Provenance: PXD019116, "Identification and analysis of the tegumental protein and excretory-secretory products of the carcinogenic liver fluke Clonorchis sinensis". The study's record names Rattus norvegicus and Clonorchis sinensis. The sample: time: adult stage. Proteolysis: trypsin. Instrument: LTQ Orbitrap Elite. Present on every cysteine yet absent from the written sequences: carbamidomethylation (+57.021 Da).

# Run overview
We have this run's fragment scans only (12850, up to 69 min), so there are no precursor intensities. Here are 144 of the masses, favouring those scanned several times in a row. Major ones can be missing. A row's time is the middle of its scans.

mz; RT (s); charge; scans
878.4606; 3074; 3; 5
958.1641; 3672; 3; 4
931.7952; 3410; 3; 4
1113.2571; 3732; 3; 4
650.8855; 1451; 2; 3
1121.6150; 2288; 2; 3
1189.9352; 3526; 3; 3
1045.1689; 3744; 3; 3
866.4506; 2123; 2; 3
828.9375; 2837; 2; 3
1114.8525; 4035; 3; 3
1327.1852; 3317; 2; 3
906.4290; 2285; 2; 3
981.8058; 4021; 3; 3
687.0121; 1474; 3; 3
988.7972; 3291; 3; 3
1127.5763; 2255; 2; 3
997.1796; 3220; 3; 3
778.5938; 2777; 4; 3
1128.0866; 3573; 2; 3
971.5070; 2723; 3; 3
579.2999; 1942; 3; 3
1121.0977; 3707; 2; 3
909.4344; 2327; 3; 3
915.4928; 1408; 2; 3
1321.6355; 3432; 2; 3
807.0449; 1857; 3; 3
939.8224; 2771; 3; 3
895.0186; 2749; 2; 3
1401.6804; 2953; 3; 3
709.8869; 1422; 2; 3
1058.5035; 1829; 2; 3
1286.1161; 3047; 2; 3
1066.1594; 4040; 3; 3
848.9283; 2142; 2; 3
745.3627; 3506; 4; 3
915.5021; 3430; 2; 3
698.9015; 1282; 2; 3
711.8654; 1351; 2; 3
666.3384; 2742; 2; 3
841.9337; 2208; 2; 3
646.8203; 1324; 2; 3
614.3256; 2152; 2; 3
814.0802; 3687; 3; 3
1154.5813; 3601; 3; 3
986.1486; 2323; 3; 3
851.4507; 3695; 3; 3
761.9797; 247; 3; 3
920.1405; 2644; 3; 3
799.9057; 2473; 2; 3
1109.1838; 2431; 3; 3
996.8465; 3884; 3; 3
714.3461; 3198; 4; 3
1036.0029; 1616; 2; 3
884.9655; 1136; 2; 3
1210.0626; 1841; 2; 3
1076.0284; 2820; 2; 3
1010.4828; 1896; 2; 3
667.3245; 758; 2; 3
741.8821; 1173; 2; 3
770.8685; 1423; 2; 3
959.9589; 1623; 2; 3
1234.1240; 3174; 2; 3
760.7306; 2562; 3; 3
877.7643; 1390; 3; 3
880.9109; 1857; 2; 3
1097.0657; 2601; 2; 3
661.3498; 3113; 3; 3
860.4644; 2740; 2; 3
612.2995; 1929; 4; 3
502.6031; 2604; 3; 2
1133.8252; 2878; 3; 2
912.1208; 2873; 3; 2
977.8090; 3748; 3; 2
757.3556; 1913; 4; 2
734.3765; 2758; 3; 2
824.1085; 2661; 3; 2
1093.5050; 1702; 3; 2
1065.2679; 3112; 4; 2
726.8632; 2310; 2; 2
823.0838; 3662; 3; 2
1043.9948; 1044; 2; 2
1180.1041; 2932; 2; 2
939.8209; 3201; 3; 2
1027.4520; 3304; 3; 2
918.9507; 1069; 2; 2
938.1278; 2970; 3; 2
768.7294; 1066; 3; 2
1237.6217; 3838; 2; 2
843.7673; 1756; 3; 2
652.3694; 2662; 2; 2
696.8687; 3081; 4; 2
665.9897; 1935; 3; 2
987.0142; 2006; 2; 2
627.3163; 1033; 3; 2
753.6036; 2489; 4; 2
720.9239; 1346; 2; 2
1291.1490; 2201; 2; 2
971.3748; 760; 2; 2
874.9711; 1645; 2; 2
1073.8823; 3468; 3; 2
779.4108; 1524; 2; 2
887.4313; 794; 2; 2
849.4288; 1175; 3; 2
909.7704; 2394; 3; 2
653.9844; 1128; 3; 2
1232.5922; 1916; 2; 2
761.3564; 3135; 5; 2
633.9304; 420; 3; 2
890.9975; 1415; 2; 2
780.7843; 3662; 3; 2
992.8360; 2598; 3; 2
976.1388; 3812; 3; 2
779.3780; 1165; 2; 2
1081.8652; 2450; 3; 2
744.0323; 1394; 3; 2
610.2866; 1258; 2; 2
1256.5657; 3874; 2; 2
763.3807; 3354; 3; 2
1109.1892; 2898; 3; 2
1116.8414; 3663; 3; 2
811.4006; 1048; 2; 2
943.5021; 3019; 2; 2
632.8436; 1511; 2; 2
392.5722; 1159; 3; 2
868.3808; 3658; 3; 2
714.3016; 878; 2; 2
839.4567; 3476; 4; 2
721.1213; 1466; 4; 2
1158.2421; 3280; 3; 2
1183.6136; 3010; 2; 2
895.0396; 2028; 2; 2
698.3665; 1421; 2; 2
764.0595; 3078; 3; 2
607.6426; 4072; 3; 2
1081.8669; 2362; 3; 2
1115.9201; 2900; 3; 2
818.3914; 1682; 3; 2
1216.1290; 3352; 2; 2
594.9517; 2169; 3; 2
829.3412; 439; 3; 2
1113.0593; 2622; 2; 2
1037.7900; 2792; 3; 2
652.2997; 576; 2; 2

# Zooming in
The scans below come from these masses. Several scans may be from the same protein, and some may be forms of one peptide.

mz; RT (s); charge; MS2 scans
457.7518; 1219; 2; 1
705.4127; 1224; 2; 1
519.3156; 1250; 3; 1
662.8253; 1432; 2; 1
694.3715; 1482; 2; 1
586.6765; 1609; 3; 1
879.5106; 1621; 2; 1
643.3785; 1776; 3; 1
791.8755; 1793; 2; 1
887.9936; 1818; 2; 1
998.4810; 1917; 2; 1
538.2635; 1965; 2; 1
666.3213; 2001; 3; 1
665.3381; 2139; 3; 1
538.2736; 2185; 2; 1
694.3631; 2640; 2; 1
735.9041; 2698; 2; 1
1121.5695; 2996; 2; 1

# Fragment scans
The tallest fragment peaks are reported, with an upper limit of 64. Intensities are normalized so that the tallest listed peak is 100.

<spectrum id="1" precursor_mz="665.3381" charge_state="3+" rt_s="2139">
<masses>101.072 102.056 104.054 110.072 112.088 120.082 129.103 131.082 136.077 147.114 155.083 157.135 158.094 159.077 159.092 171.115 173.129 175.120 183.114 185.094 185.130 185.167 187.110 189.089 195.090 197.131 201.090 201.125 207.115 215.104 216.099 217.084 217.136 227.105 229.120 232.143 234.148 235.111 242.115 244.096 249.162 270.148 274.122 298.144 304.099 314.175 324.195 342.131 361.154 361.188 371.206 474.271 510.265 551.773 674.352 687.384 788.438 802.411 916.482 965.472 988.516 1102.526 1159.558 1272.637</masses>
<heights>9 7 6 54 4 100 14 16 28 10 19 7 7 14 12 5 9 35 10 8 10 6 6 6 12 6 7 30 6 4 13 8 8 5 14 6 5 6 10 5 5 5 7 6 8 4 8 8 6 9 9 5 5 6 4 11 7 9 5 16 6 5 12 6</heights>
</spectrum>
Peak identities: 110.072 immonium H; 112.088 immonium R-NH3; 120.082 immonium F; 136.077 immonium Y; 155.083 PG internal; 157.135 LA-CO internal; 158.094 y1-NH3; 171.115 LG internal; 175.120 y1; 185.130 LA internal; 187.110 SV internal; 195.090 GH internal; 207.115 SF-CO internal; 217.136 a2; 235.111 SF internal; 242.115 PGS internal; 361.188 y3; 474.271 y4; 551.773 y9^2; 687.384 y6; 802.411 y7; 965.472 y8; 1102.526 y9; 1159.558 y10; 1272.637 y11
Candidates:
1) FPGSFSVLGHYDNVLADR (confidence 99%)
Source protein: Persulfide dioxygenase ETHE1, mitochondrial (CLF_112708, G7YWU9)

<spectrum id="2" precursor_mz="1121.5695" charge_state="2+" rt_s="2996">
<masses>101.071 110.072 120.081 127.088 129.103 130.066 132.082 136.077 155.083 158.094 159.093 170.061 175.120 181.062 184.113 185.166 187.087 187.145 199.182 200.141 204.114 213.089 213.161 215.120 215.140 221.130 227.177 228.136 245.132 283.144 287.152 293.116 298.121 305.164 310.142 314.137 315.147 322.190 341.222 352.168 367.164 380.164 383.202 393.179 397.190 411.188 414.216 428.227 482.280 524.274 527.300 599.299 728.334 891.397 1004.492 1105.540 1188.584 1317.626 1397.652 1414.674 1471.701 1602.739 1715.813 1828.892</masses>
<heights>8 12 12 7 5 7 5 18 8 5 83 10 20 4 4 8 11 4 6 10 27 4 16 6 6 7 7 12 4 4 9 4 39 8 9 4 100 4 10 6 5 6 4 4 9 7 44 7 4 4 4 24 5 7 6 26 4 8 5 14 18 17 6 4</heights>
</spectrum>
Peak identities: 101.071 immonium Q; 120.081 immonium F; 127.088 GP-CO internal; 136.077 immonium Y; 155.083 GP internal; 158.094 y1-NH3; 159.093 immonium W; 175.120 y1; 185.166 VL-CO internal; 187.145 TL-CO internal; 199.182 LI-CO internal; 200.141 QV-CO internal; 213.089 PD internal; 213.161 VL internal; 215.140 TL internal; 227.177 LI internal; 228.136 QV internal; 245.132 IM internal; 287.152 a2; 293.116 YE internal; 298.121 b2-NH3; 305.164 y2-NH3; 310.142 PPD internal; 314.137 PDT internal; 315.147 b2; 322.190 y2; 341.222 QVL internal; 367.164 GPPD internal; 397.190 b3-NH3; 411.188 PPDT internal; 414.216 b3; 524.274 PPDTL internal; 527.300 b4; 599.299 y5; 728.334 y6; 891.397 y7; 1004.492 y8; 1105.540 y9; 1317.626 y11; 1397.652 y12-NH3; 1414.674 y12; 1471.701 y13; 1602.739 y14; 1715.813 y15; 1828.892 y16
Candidates:
1) WQVLIMGPPDTLYEGGYFR (confidence 99%)
Source protein: E2 ubiquitin-conjugating enzyme (CLF_113259, H2KVU7)

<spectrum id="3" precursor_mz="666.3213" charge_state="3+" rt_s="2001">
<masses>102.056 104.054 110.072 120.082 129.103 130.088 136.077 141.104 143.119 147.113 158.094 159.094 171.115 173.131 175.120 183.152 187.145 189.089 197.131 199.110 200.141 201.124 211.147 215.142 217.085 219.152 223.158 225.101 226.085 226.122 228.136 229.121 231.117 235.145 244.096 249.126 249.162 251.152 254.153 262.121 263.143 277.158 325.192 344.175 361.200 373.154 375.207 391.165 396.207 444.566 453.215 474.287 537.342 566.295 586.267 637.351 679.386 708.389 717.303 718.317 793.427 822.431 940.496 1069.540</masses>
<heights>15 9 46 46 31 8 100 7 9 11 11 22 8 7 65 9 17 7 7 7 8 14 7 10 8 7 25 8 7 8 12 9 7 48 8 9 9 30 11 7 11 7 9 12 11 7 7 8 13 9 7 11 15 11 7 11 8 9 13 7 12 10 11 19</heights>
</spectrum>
Peak identities: 102.056 immonium E; 104.054 immonium M; 110.072 immonium H; 136.077 immonium Y; 158.094 y1-NH3; 159.094 immonium W; 173.131 LS-CO internal; 175.120 y1; 189.089 SE-CO internal; 201.124 LS internal; 217.085 SE internal; 223.158 a2; 226.085 EN-H2O internal; 244.096 EN internal; 249.162 LY-CO internal; 251.152 b2; 277.158 LY internal; 344.175 y2-NH3; 361.200 y2; 396.207 b3-H2O; 474.287 y3; 586.267 b5; 637.351 y4; 708.389 y5; 717.303 b6; 822.431 y6
Candidates:
1) HLYN[Deamidated]GMLSEENAYLWR (confidence 95%)
Source protein: Phosphate carrier protein mitochondrial (CLF_102351, H2KPP1)

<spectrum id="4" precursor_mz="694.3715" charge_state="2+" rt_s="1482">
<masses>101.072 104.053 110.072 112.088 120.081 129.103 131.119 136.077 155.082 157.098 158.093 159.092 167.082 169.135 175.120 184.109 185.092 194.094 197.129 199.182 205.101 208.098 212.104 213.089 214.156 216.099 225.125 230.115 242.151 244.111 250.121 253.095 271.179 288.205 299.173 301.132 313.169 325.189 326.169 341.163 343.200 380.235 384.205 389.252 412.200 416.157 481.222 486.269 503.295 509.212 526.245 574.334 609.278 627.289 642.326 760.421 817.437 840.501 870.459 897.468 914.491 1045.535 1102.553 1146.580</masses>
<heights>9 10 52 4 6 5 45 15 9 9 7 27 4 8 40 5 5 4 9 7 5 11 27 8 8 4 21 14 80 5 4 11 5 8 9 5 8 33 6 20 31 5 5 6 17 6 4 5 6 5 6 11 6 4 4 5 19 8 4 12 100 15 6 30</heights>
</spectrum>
Peak identities: 101.072 immonium Q; 104.053 immonium M; 112.088 immonium R-NH3; 155.082 PG internal; 158.093 y1-NH3; 159.092 immonium W; 175.120 y1; 212.104 QT-H2O internal; 214.156 a2; 216.099 NT internal; 225.125 b2-NH3; 230.115 QT internal; 242.151 b2; 244.111 GW internal; 271.179 y2-NH3; 288.205 y2; 325.189 b3-H2O; 341.163 PGW internal; 343.200 b3; 389.252 y3; 412.200 PGWA internal; 486.269 y4-NH3; 503.295 y4; 526.245 PGWAN internal; 574.334 y5; 627.289 PGWANT internal; 760.421 y6; 817.437 y7; 897.468 y8-NH3; 914.491 y8; 1045.535 y9; 1146.580 y10
Candidates:
1) IQTMPGWANTLR (confidence 99%)
Source protein: Phosphate carrier protein mitochondrial (CLF_102351, H2KPP1)

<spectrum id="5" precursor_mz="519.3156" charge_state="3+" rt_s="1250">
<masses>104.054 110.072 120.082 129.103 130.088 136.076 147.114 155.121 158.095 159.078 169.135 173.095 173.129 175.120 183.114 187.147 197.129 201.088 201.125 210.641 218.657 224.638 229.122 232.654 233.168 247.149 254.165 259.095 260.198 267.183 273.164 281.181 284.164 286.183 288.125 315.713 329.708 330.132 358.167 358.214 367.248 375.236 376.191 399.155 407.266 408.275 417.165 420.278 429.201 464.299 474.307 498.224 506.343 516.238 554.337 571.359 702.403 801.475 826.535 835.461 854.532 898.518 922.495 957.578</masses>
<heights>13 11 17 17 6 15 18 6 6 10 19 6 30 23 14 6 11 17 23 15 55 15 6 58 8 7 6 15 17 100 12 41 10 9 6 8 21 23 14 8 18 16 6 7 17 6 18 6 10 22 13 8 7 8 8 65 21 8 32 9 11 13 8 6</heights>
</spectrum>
Peak identities: 104.054 immonium M; 158.095 y1-NH3; 175.120 y1; 232.654 b4^2; 281.181 b5^2; 284.164 PVS internal; 286.183 y5^2; 329.708 b6^2; 358.214 y3-NH3; 367.248 b3; 375.236 y3; 464.299 b4; 474.307 y4; 554.337 y5-NH3; 571.359 y5; 702.403 y6; 801.475 y7; 826.535 a8; 854.532 b8; 898.518 y8
Candidates:
1) LPRPPPPVMPVSLR (confidence 99%)
Source protein: Phosphate carrier protein mitochondrial (CLF_102351, H2KPP1)

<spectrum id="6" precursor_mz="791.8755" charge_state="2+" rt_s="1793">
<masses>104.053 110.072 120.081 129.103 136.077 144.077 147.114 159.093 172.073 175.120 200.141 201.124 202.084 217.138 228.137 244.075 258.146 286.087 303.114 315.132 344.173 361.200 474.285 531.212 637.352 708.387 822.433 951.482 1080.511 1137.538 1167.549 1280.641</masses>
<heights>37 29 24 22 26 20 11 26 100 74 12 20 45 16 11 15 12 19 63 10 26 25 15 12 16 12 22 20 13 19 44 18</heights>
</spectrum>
Against scan 3, the neutral mass is about 414.21 Da lighter. Recurring here: scan 3's y1, y2, y3, y4, y5 and y6.
Peak identities: 104.053 immonium M; 136.077 immonium Y; 144.077 a2; 159.093 immonium W; 172.073 b2; 175.120 y1; 201.124 LS internal; 286.087 b3-NH3; 303.114 b3; 315.132 ENA internal; 344.173 y2-NH3; 361.200 y2; 474.285 y3; 637.352 y4; 708.387 y5; 822.433 y6; 951.482 y7; 1080.511 y8; 1167.549 y9; 1280.641 y10
Candidates:
1) NGMLSEENAYLWR (confidence 99%)
Source protein: Phosphate carrier protein mitochondrial (CLF_102351, H2KPP1)

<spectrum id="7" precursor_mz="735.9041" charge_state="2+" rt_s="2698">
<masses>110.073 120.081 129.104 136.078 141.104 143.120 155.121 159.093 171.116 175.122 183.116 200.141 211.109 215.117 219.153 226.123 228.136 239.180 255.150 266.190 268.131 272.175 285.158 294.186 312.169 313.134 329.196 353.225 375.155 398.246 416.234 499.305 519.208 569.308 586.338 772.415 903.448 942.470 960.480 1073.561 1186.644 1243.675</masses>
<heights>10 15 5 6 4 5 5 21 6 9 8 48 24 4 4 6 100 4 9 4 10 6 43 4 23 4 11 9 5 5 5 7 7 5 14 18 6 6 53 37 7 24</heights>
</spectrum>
Peak identities: 143.120 LG-CO internal; 159.093 immonium W; 171.116 LG internal; 175.122 y1; 200.141 a2; 211.109 b2-NH3; 228.136 b2; 255.150 y2-NH3; 268.131 b3-NH3; 272.175 y2; 285.158 b3; 312.169 y3-NH3; 329.196 y3; 375.155 GMW internal; 398.246 b4; 499.305 y5; 569.308 y6-NH3; 586.338 y6; 772.415 y7; 903.448 y8; 942.470 y9-H2O; 960.480 y9; 1073.561 y10; 1186.644 y11; 1243.675 y12
Candidates:
1) NLGLLGMWSGIGPR (confidence 99%)
Source protein: Phosphate carrier protein mitochondrial (CLF_102351, H2KPP1)

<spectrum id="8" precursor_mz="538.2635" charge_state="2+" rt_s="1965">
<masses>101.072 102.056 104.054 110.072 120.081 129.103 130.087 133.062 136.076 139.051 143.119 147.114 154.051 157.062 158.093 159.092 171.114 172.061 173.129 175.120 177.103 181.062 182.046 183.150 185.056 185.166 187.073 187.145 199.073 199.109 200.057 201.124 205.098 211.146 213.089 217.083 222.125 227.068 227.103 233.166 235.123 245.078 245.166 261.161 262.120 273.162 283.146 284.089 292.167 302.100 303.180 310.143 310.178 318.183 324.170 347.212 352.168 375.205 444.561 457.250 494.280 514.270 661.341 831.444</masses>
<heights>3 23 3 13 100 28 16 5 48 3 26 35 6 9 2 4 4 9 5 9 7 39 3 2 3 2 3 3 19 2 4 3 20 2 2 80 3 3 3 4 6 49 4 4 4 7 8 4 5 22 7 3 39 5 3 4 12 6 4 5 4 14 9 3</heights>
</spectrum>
Peak identities: 102.056 immonium E; 120.081 immonium F; 129.103 y1-H2O; 130.087 y1-NH3; 136.076 immonium Y; 143.119 GL-CO internal; 147.114 y1; 171.114 GL internal; 177.103 FG-CO internal; 187.073 EG internal; 205.098 FG internal; 217.083 a2; 227.068 b2-H2O; 233.166 LF-CO internal; 245.078 b2; 261.161 LF internal; 284.089 b3-H2O; 292.167 y2-H2O; 302.100 b3; 310.178 y2; 318.183 GLF internal; 352.168 FGF internal; 375.205 GLFG internal; 457.250 y3; 514.270 y4; 661.341 y5; 831.444 y7
Candidates:
1) DEGLFGFYK (confidence 99%)
Source protein: Phosphate carrier protein mitochondrial (CLF_102351, H2KPP1)

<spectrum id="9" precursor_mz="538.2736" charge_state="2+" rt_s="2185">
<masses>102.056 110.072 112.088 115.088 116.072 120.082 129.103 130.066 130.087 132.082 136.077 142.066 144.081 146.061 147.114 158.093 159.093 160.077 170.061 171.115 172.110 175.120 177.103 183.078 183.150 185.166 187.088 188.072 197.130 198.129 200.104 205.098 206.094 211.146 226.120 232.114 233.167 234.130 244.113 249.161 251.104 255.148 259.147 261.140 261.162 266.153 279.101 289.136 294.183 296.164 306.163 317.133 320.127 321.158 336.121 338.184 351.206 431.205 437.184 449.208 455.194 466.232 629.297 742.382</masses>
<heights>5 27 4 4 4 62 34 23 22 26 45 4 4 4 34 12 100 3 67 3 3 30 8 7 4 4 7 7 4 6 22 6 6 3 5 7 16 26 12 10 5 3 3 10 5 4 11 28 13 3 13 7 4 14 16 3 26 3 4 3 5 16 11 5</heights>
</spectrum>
Peak identities: 120.082 immonium F; 129.103 y1-H2O; 130.087 y1-NH3; 136.077 immonium Y; 147.114 y1; 159.093 immonium W; 294.183 y2; 306.163 a2; 320.127 DGF internal; 336.121 YDG internal; 351.206 y3; 449.208 y4-NH3; 466.232 y4; 629.297 y5; 742.382 y6
Candidates:
1) WFIYDGFK (confidence 99%)
Source protein: Phosphate carrier protein mitochondrial (CLF_102351, H2KPP1)

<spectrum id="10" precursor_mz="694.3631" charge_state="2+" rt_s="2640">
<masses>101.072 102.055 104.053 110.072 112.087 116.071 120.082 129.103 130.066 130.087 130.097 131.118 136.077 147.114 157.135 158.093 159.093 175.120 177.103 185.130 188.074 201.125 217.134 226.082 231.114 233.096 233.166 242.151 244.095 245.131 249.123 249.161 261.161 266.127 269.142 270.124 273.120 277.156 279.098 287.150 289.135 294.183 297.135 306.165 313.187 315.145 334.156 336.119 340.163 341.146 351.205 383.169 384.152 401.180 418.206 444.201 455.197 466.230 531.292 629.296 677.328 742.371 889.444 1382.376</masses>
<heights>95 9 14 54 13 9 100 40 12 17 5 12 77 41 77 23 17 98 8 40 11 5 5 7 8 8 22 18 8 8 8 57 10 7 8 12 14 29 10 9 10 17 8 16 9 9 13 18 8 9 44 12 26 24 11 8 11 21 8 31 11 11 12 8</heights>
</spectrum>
Compared with scan 9, this peptide measures about 312.18 Da heavier. Recurring here: that scan's y1, y2, y3, y4, y5 and y6.
Peak identities: 101.072 immonium Q; 120.082 immonium F; 129.103 y1-H2O; 130.087 y1-NH3; 136.077 immonium Y; 147.114 y1; 157.135 a2; 159.093 immonium W; 185.130 b2; 233.166 FI-CO internal; 242.151 LQ internal; 261.161 FI internal; 277.156 y2-NH3; 279.098 YD internal; 294.183 y2; 313.187 b3; 315.145 y5^2; 334.156 WF internal; 336.119 YDG internal; 351.205 y3; 466.230 y4; 629.296 y5; 742.371 y6; 889.444 y7
Candidates:
1) ALQWFIYDGFK (confidence 99%)
Source protein: Phosphate carrier protein mitochondrial (CLF_102351, H2KPP1)

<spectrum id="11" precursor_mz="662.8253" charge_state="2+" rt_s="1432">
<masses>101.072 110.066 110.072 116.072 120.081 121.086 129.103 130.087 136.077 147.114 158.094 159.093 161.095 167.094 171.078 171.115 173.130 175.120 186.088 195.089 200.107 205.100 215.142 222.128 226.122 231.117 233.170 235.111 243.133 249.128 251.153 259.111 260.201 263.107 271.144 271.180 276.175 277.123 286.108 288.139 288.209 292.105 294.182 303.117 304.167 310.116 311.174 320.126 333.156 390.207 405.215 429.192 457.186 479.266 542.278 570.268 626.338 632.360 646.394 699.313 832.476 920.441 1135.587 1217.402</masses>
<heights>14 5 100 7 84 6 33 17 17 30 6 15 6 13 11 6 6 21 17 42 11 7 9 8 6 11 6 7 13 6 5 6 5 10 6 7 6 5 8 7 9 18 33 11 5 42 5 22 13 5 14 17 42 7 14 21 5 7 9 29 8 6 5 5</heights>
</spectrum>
Peak identities: 101.072 immonium Q; 110.072 immonium H; 120.081 immonium F; 121.086 immonium F 13C; 129.103 y1-H2O; 130.087 y1-NH3; 147.114 y1; 158.094 GQ-CO internal; 167.094 a2; 186.088 GQ internal; 195.089 b2; 205.100 FG internal; 215.142 IE-CO internal; 243.133 IE internal; 276.175 y2-H2O; 292.105 b3-H2O; 294.182 y2; 310.116 b3; 320.126 GDF internal; 333.156 FGQ internal; 390.207 FIE internal; 405.215 y3-NH3; 429.192 a4; 457.186 b4; 479.266 y4; 542.278 a5; 570.268 b5; 626.338 y5; 699.313 b6
Candidates:
1) HGDFIEFGQFK (confidence 99%)
Source protein: Persulfide dioxygenase ETHE1, mitochondrial (CLF_112708, G7YWU9)

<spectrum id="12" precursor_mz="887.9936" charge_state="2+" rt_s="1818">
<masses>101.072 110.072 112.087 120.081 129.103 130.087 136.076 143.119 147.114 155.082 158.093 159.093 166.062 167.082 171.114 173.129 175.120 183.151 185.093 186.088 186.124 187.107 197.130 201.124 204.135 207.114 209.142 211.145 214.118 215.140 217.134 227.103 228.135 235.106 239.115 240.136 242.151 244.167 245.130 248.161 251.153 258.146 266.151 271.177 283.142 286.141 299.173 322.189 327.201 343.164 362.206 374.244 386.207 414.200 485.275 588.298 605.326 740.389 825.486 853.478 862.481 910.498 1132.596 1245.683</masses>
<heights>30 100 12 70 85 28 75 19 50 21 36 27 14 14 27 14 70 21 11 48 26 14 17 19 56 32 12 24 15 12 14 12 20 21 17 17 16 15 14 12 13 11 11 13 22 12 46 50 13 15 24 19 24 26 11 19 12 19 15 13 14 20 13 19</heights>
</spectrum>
Peak identities: 101.072 immonium Q; 112.087 immonium R-NH3; 129.103 y1-H2O; 130.087 y1-NH3; 136.076 immonium Y; 147.114 y1; 159.093 immonium W; 186.124 y2-H2O; 187.107 y2-NH3; 204.135 y2; 228.135 GLG internal; 242.151 AIG internal; 299.173 LQG internal; 374.244 y4; 386.207 SLQG internal; 485.275 y5-NH3; 740.389 b7; 825.486 a8; 853.478 b8; 910.498 b9
Candidates:
1) RGWAPTAIGYSLQGLGK (confidence 85%)
Source protein: Phosphate carrier protein mitochondrial (CLF_102351, H2KPP1)

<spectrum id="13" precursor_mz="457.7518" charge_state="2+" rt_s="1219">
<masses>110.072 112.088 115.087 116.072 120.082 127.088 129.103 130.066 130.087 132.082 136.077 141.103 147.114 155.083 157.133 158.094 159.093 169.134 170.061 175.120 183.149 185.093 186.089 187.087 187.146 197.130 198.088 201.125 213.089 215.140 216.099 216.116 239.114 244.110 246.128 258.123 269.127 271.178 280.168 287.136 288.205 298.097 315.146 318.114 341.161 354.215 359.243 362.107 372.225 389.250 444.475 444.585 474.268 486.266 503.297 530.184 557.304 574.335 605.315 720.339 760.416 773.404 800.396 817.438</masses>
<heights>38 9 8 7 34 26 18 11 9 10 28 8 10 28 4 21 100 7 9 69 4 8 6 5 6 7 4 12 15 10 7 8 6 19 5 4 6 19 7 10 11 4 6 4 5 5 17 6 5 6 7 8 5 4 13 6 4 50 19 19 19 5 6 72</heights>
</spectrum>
Against scan 4, this peptide measures about 473.24 Da lighter. Shared peaks include that scan's y1, y2, y3, y4, y5, y6 and y7.
Peak identities: 112.088 immonium R-NH3; 127.088 a2; 155.083 b2; 158.094 y1-NH3; 159.093 immonium W; 175.120 y1; 186.089 AN internal; 187.146 TL-CO internal; 197.130 TL-H2O internal; 198.088 NT-H2O internal; 215.140 TL internal; 216.099 NT internal; 216.116 GW-CO internal; 244.110 GW internal; 258.123 WA internal; 269.127 ANT-H2O internal; 271.178 y2-NH3; 287.136 ANT internal; 288.205 y2; 315.146 GWA internal; 341.161 b3; 372.225 y3-NH3; 389.250 y3; 486.266 y4-NH3; 503.297 y4; 557.304 y5-NH3; 574.335 y5; 760.416 y6; 817.438 y7
Candidates:
1) PGWANTLR (confidence 99%)
Source protein: Phosphate carrier protein mitochondrial (CLF_102351, H2KPP1)

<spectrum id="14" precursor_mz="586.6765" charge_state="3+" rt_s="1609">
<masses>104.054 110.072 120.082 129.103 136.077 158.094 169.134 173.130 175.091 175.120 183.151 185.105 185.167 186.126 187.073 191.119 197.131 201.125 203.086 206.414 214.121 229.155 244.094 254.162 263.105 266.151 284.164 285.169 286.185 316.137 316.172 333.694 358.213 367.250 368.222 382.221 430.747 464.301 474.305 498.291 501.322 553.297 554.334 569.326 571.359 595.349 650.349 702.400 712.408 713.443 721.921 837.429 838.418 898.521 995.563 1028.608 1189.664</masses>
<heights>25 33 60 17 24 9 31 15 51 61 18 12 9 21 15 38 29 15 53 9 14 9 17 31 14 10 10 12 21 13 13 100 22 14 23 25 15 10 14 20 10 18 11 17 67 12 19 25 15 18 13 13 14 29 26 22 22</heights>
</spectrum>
Compared with scan 5, this peptide measures about 202.08 Da heavier. Recurring here: that scan's y1, y4, y5, y5^2, y6 and y8. Shifted by that mass, divided by the ion's charge: that scan's b3 to 569.326 (b5 here), b4^2 to 333.694 (b6^2 here), b5^2 to 382.221 (b7^2 here), b6^2 to 430.747 (b8^2 here).
Peak identities: 104.054 immonium M; 158.094 y1-NH3; 169.134 PV-CO internal; 173.130 SL-CO internal; 175.091 a2; 175.120 y1; 197.131 PV internal; 201.125 SL internal; 203.086 b2; 254.162 PR internal; 266.151 PVS-H2O internal; 284.164 PVS internal; 285.169 b5^2; 286.185 y5^2; 316.172 b3; 333.694 b6^2; 358.213 y3-NH3; 382.221 b7^2; 430.747 b8^2; 464.301 LPRP internal; 474.305 y4; 498.291 y9^2; 554.334 y5-NH3; 569.326 b5; 571.359 y5; 595.349 y11^2; 702.400 y6; 721.921 y13^2; 898.521 y8
Candidates:
1) MALPRPPPPVMPVSLR (confidence 99%)
Source protein: Phosphate carrier protein mitochondrial (CLF_102351, H2KPP1)

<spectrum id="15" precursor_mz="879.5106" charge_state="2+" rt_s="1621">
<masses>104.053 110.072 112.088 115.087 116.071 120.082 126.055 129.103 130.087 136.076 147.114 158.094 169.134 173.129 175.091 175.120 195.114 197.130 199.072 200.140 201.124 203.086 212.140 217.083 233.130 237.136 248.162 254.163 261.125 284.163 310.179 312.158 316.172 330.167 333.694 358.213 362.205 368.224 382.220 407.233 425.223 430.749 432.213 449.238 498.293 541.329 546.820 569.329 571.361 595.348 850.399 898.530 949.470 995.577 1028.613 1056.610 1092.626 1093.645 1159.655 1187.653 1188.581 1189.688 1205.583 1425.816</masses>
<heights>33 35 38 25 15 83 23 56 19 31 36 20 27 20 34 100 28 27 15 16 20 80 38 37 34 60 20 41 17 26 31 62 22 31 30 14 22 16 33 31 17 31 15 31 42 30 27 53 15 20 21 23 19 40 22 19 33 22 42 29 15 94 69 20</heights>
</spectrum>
The same neutral mass as scan 14, at another charge and at about the same time. Shared peaks include that scan's b3, b5, b8^2, y1, y5, y8, y9^2 and y11^2.
Peak identities: 104.053 immonium M; 112.088 immonium R-NH3; 158.094 y1-NH3; 175.091 a2; 175.120 y1; 203.086 b2; 284.163 PVS internal; 316.172 b3; 358.213 y3-NH3; 425.223 PPVM internal; 430.749 b8^2; 498.293 y9^2; 541.329 a5; 546.820 y10^2; 569.329 b5; 571.361 y5; 595.348 y11^2; 898.530 y8; 995.577 y9; 1028.613 a10; 1056.610 b10; 1092.626 y10; 1159.655 a11; 1187.653 b11; 1189.688 y11; 1425.816 y13-NH3
Candidates:
1) MALPRPPPPVMPVSLR (confidence 99%)
Source protein: Phosphate carrier protein mitochondrial (CLF_102351, H2KPP1)

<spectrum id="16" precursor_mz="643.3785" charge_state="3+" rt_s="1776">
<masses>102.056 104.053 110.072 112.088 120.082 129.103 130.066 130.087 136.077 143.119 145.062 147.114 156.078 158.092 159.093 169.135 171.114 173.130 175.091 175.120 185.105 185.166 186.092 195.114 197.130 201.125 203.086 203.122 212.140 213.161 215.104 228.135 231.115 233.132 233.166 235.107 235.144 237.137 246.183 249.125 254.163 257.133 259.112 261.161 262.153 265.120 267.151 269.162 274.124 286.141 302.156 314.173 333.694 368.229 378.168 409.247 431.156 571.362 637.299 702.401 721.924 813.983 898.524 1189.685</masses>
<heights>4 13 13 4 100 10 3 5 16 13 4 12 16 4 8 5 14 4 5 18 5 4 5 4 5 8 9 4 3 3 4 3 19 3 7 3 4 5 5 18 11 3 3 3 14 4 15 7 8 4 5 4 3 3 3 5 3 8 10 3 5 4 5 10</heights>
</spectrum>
Against scan 14, this peptide measures about 170.11 Da heavier. The peaks in common include that scan's y1, y5, y6, y8 and y13^2.
Peak identities: 104.053 immonium M; 112.088 immonium R-NH3; 143.119 a2; 158.092 y1-NH3; 171.114 b2; 175.120 y1; 302.156 b3; 571.362 y5; 702.401 y6; 721.924 y13^2; 813.983 y15^2; 898.524 y8; 1189.685 y11
Candidates:
1) VAMALPRPPPPVMPVSLR (confidence 90%)
Source protein: Phosphate carrier protein mitochondrial (CLF_102351, H2KPP1)

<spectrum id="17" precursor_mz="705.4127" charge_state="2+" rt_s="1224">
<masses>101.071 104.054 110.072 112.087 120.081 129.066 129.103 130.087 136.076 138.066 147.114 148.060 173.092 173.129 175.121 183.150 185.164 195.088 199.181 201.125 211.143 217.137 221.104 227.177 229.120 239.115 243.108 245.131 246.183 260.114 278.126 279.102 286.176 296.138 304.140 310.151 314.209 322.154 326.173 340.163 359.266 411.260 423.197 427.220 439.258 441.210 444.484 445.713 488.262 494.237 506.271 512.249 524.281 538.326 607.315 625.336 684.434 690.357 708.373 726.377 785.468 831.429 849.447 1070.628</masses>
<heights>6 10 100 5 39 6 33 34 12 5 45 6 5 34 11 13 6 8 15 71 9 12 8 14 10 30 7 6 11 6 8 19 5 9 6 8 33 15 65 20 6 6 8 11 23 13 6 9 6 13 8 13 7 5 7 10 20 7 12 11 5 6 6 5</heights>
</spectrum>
Peak identities: 110.072 immonium H; 129.103 y1-H2O; 130.087 y1-NH3; 147.114 y1; 246.183 y2; 286.176 TAL internal; 310.151 HTA internal; 322.154 b3-H2O; 326.173 PLD internal; 340.163 b3; 359.266 y3; 423.197 b4-H2O; 427.220 TPLD internal; 439.258 PLDL internal; 441.210 b4; 494.237 b5-H2O; 512.249 b5; 538.326 PLDLV internal; 607.315 b6-H2O; 625.336 b6; 684.434 y6; 708.373 b7-H2O; 726.377 b7; 785.468 y7; 1070.628 y10
Candidates:
1) TTHTALTPLDLVK (confidence 99%)
Source protein: Phosphate carrier protein mitochondrial (CLF_102351, H2KPP1)

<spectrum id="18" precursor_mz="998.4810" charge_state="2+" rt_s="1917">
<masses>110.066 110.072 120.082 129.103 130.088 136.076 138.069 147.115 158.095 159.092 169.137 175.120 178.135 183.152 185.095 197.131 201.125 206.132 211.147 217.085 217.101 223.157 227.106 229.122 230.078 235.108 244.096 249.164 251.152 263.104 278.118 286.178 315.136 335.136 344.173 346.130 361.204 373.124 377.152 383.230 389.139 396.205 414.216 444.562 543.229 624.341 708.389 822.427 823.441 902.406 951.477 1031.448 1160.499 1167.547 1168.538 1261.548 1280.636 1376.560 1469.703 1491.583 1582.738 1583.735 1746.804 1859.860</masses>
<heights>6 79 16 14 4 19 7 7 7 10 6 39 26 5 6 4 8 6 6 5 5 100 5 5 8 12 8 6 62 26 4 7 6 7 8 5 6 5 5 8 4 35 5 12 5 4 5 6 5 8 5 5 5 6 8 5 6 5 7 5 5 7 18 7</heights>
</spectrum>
Compared with scan 3, this peptide measures about 0.99 Da lighter. Recurring here: scan 3's b2, y1, y2, y5 and y6.
Peak identities: 110.072 immonium H; 136.076 immonium Y; 158.095 y1-NH3; 159.092 immonium W; 175.120 y1; 201.125 LS internal; 217.085 SE internal; 223.157 a2; 235.108 AY internal; 244.096 EN internal; 251.152 b2; 335.136 YNG internal; 344.173 y2-NH3; 361.204 y2; 396.205 b3-H2O; 414.216 b3; 708.389 y5; 822.427 y6; 902.406 b15-H2O^2; 951.477 y7; 1167.547 y9; 1280.636 y10; 1582.738 y13; 1583.735 y13 13C
Candidates:
1) HLYNGMLSEENAYLWR (confidence 99%)
Source protein: Phosphate carrier protein mitochondrial (CLF_102351, H2KPP1)
Apparently also in the isolation window: FDLMDDTEEGYYNTER (2+), giving 263.104 b2; 1031.448 y8; 1160.499 y9; 1261.548 y10; 1376.560 y11

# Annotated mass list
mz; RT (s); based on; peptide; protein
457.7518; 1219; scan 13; PGWANTLR; Phosphate carrier protein mitochondrial (H2KPP1)
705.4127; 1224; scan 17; TTHTALTPLDLVK; Phosphate carrier protein mitochondrial (H2KPP1)
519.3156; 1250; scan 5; LPRPPPPVMPVSLR; Phosphate carrier protein mitochondrial (H2KPP1)
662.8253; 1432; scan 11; HGDFIEFGQFK; Persulfide dioxygenase ETHE1, mitochondrial (G7YWU9)
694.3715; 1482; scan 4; IQTMPGWANTLR; Phosphate carrier protein mitochondrial (H2KPP1)
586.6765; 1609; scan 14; MALPRPPPPVMPVSLR; Phosphate carrier protein mitochondrial (H2KPP1)
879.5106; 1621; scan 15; MALPRPPPPVMPVSLR; Phosphate carrier protein mitochondrial (H2KPP1)
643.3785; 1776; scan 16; VAMALPRPPPPVMPVSLR; Phosphate carrier protein mitochondrial (H2KPP1)
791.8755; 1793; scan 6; NGMLSEENAYLWR; Phosphate carrier protein mitochondrial (H2KPP1)
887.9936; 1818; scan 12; RGWAPTAIGYSLQGLGK; Phosphate carrier protein mitochondrial (H2KPP1)
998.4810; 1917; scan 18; HLYNGMLSEENAYLWR; Phosphate carrier protein mitochondrial (H2KPP1)
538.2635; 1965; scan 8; DEGLFGFYK; Phosphate carrier protein mitochondrial (H2KPP1)
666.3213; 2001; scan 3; HLYN[Deamidated]GMLSEENAYLWR; Phosphate carrier protein mitochondrial (H2KPP1)
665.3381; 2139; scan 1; FPGSFSVLGHYDNVLADR; Persulfide dioxygenase ETHE1, mitochondrial (G7YWU9)
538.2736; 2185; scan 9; WFIYDGFK; Phosphate carrier protein mitochondrial (H2KPP1)
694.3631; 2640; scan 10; ALQWFIYDGFK; Phosphate carrier protein mitochondrial (H2KPP1)
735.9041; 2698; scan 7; NLGLLGMWSGIGPR; Phosphate carrier protein mitochondrial (H2KPP1)
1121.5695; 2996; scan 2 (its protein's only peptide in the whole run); WQVLIMGPPDTLYEGGYFR; E2 ubiquitin-conjugating enzyme (H2KVU7) (rests on one peptide)

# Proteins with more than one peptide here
- Scans 1 and 11: 2 peptides of Persulfide dioxygenase ETHE1, mitochondrial (CLF_112708, G7YWU9). These scans cover residues 86-103 and 107-117 of its 243 residues.
- Scans 3, 4, 5, 6, 7, 8, 9, 10, 12, 13, 14, 15, 16, 17 and 18: 13 peptides of Phosphate carrier protein mitochondrial (CLF_102351, H2KPP1). These scans cover residues 245-257, 288-304, 313-328, 357-368, 377-385, 472-485 and 494-522 of its 530 residues.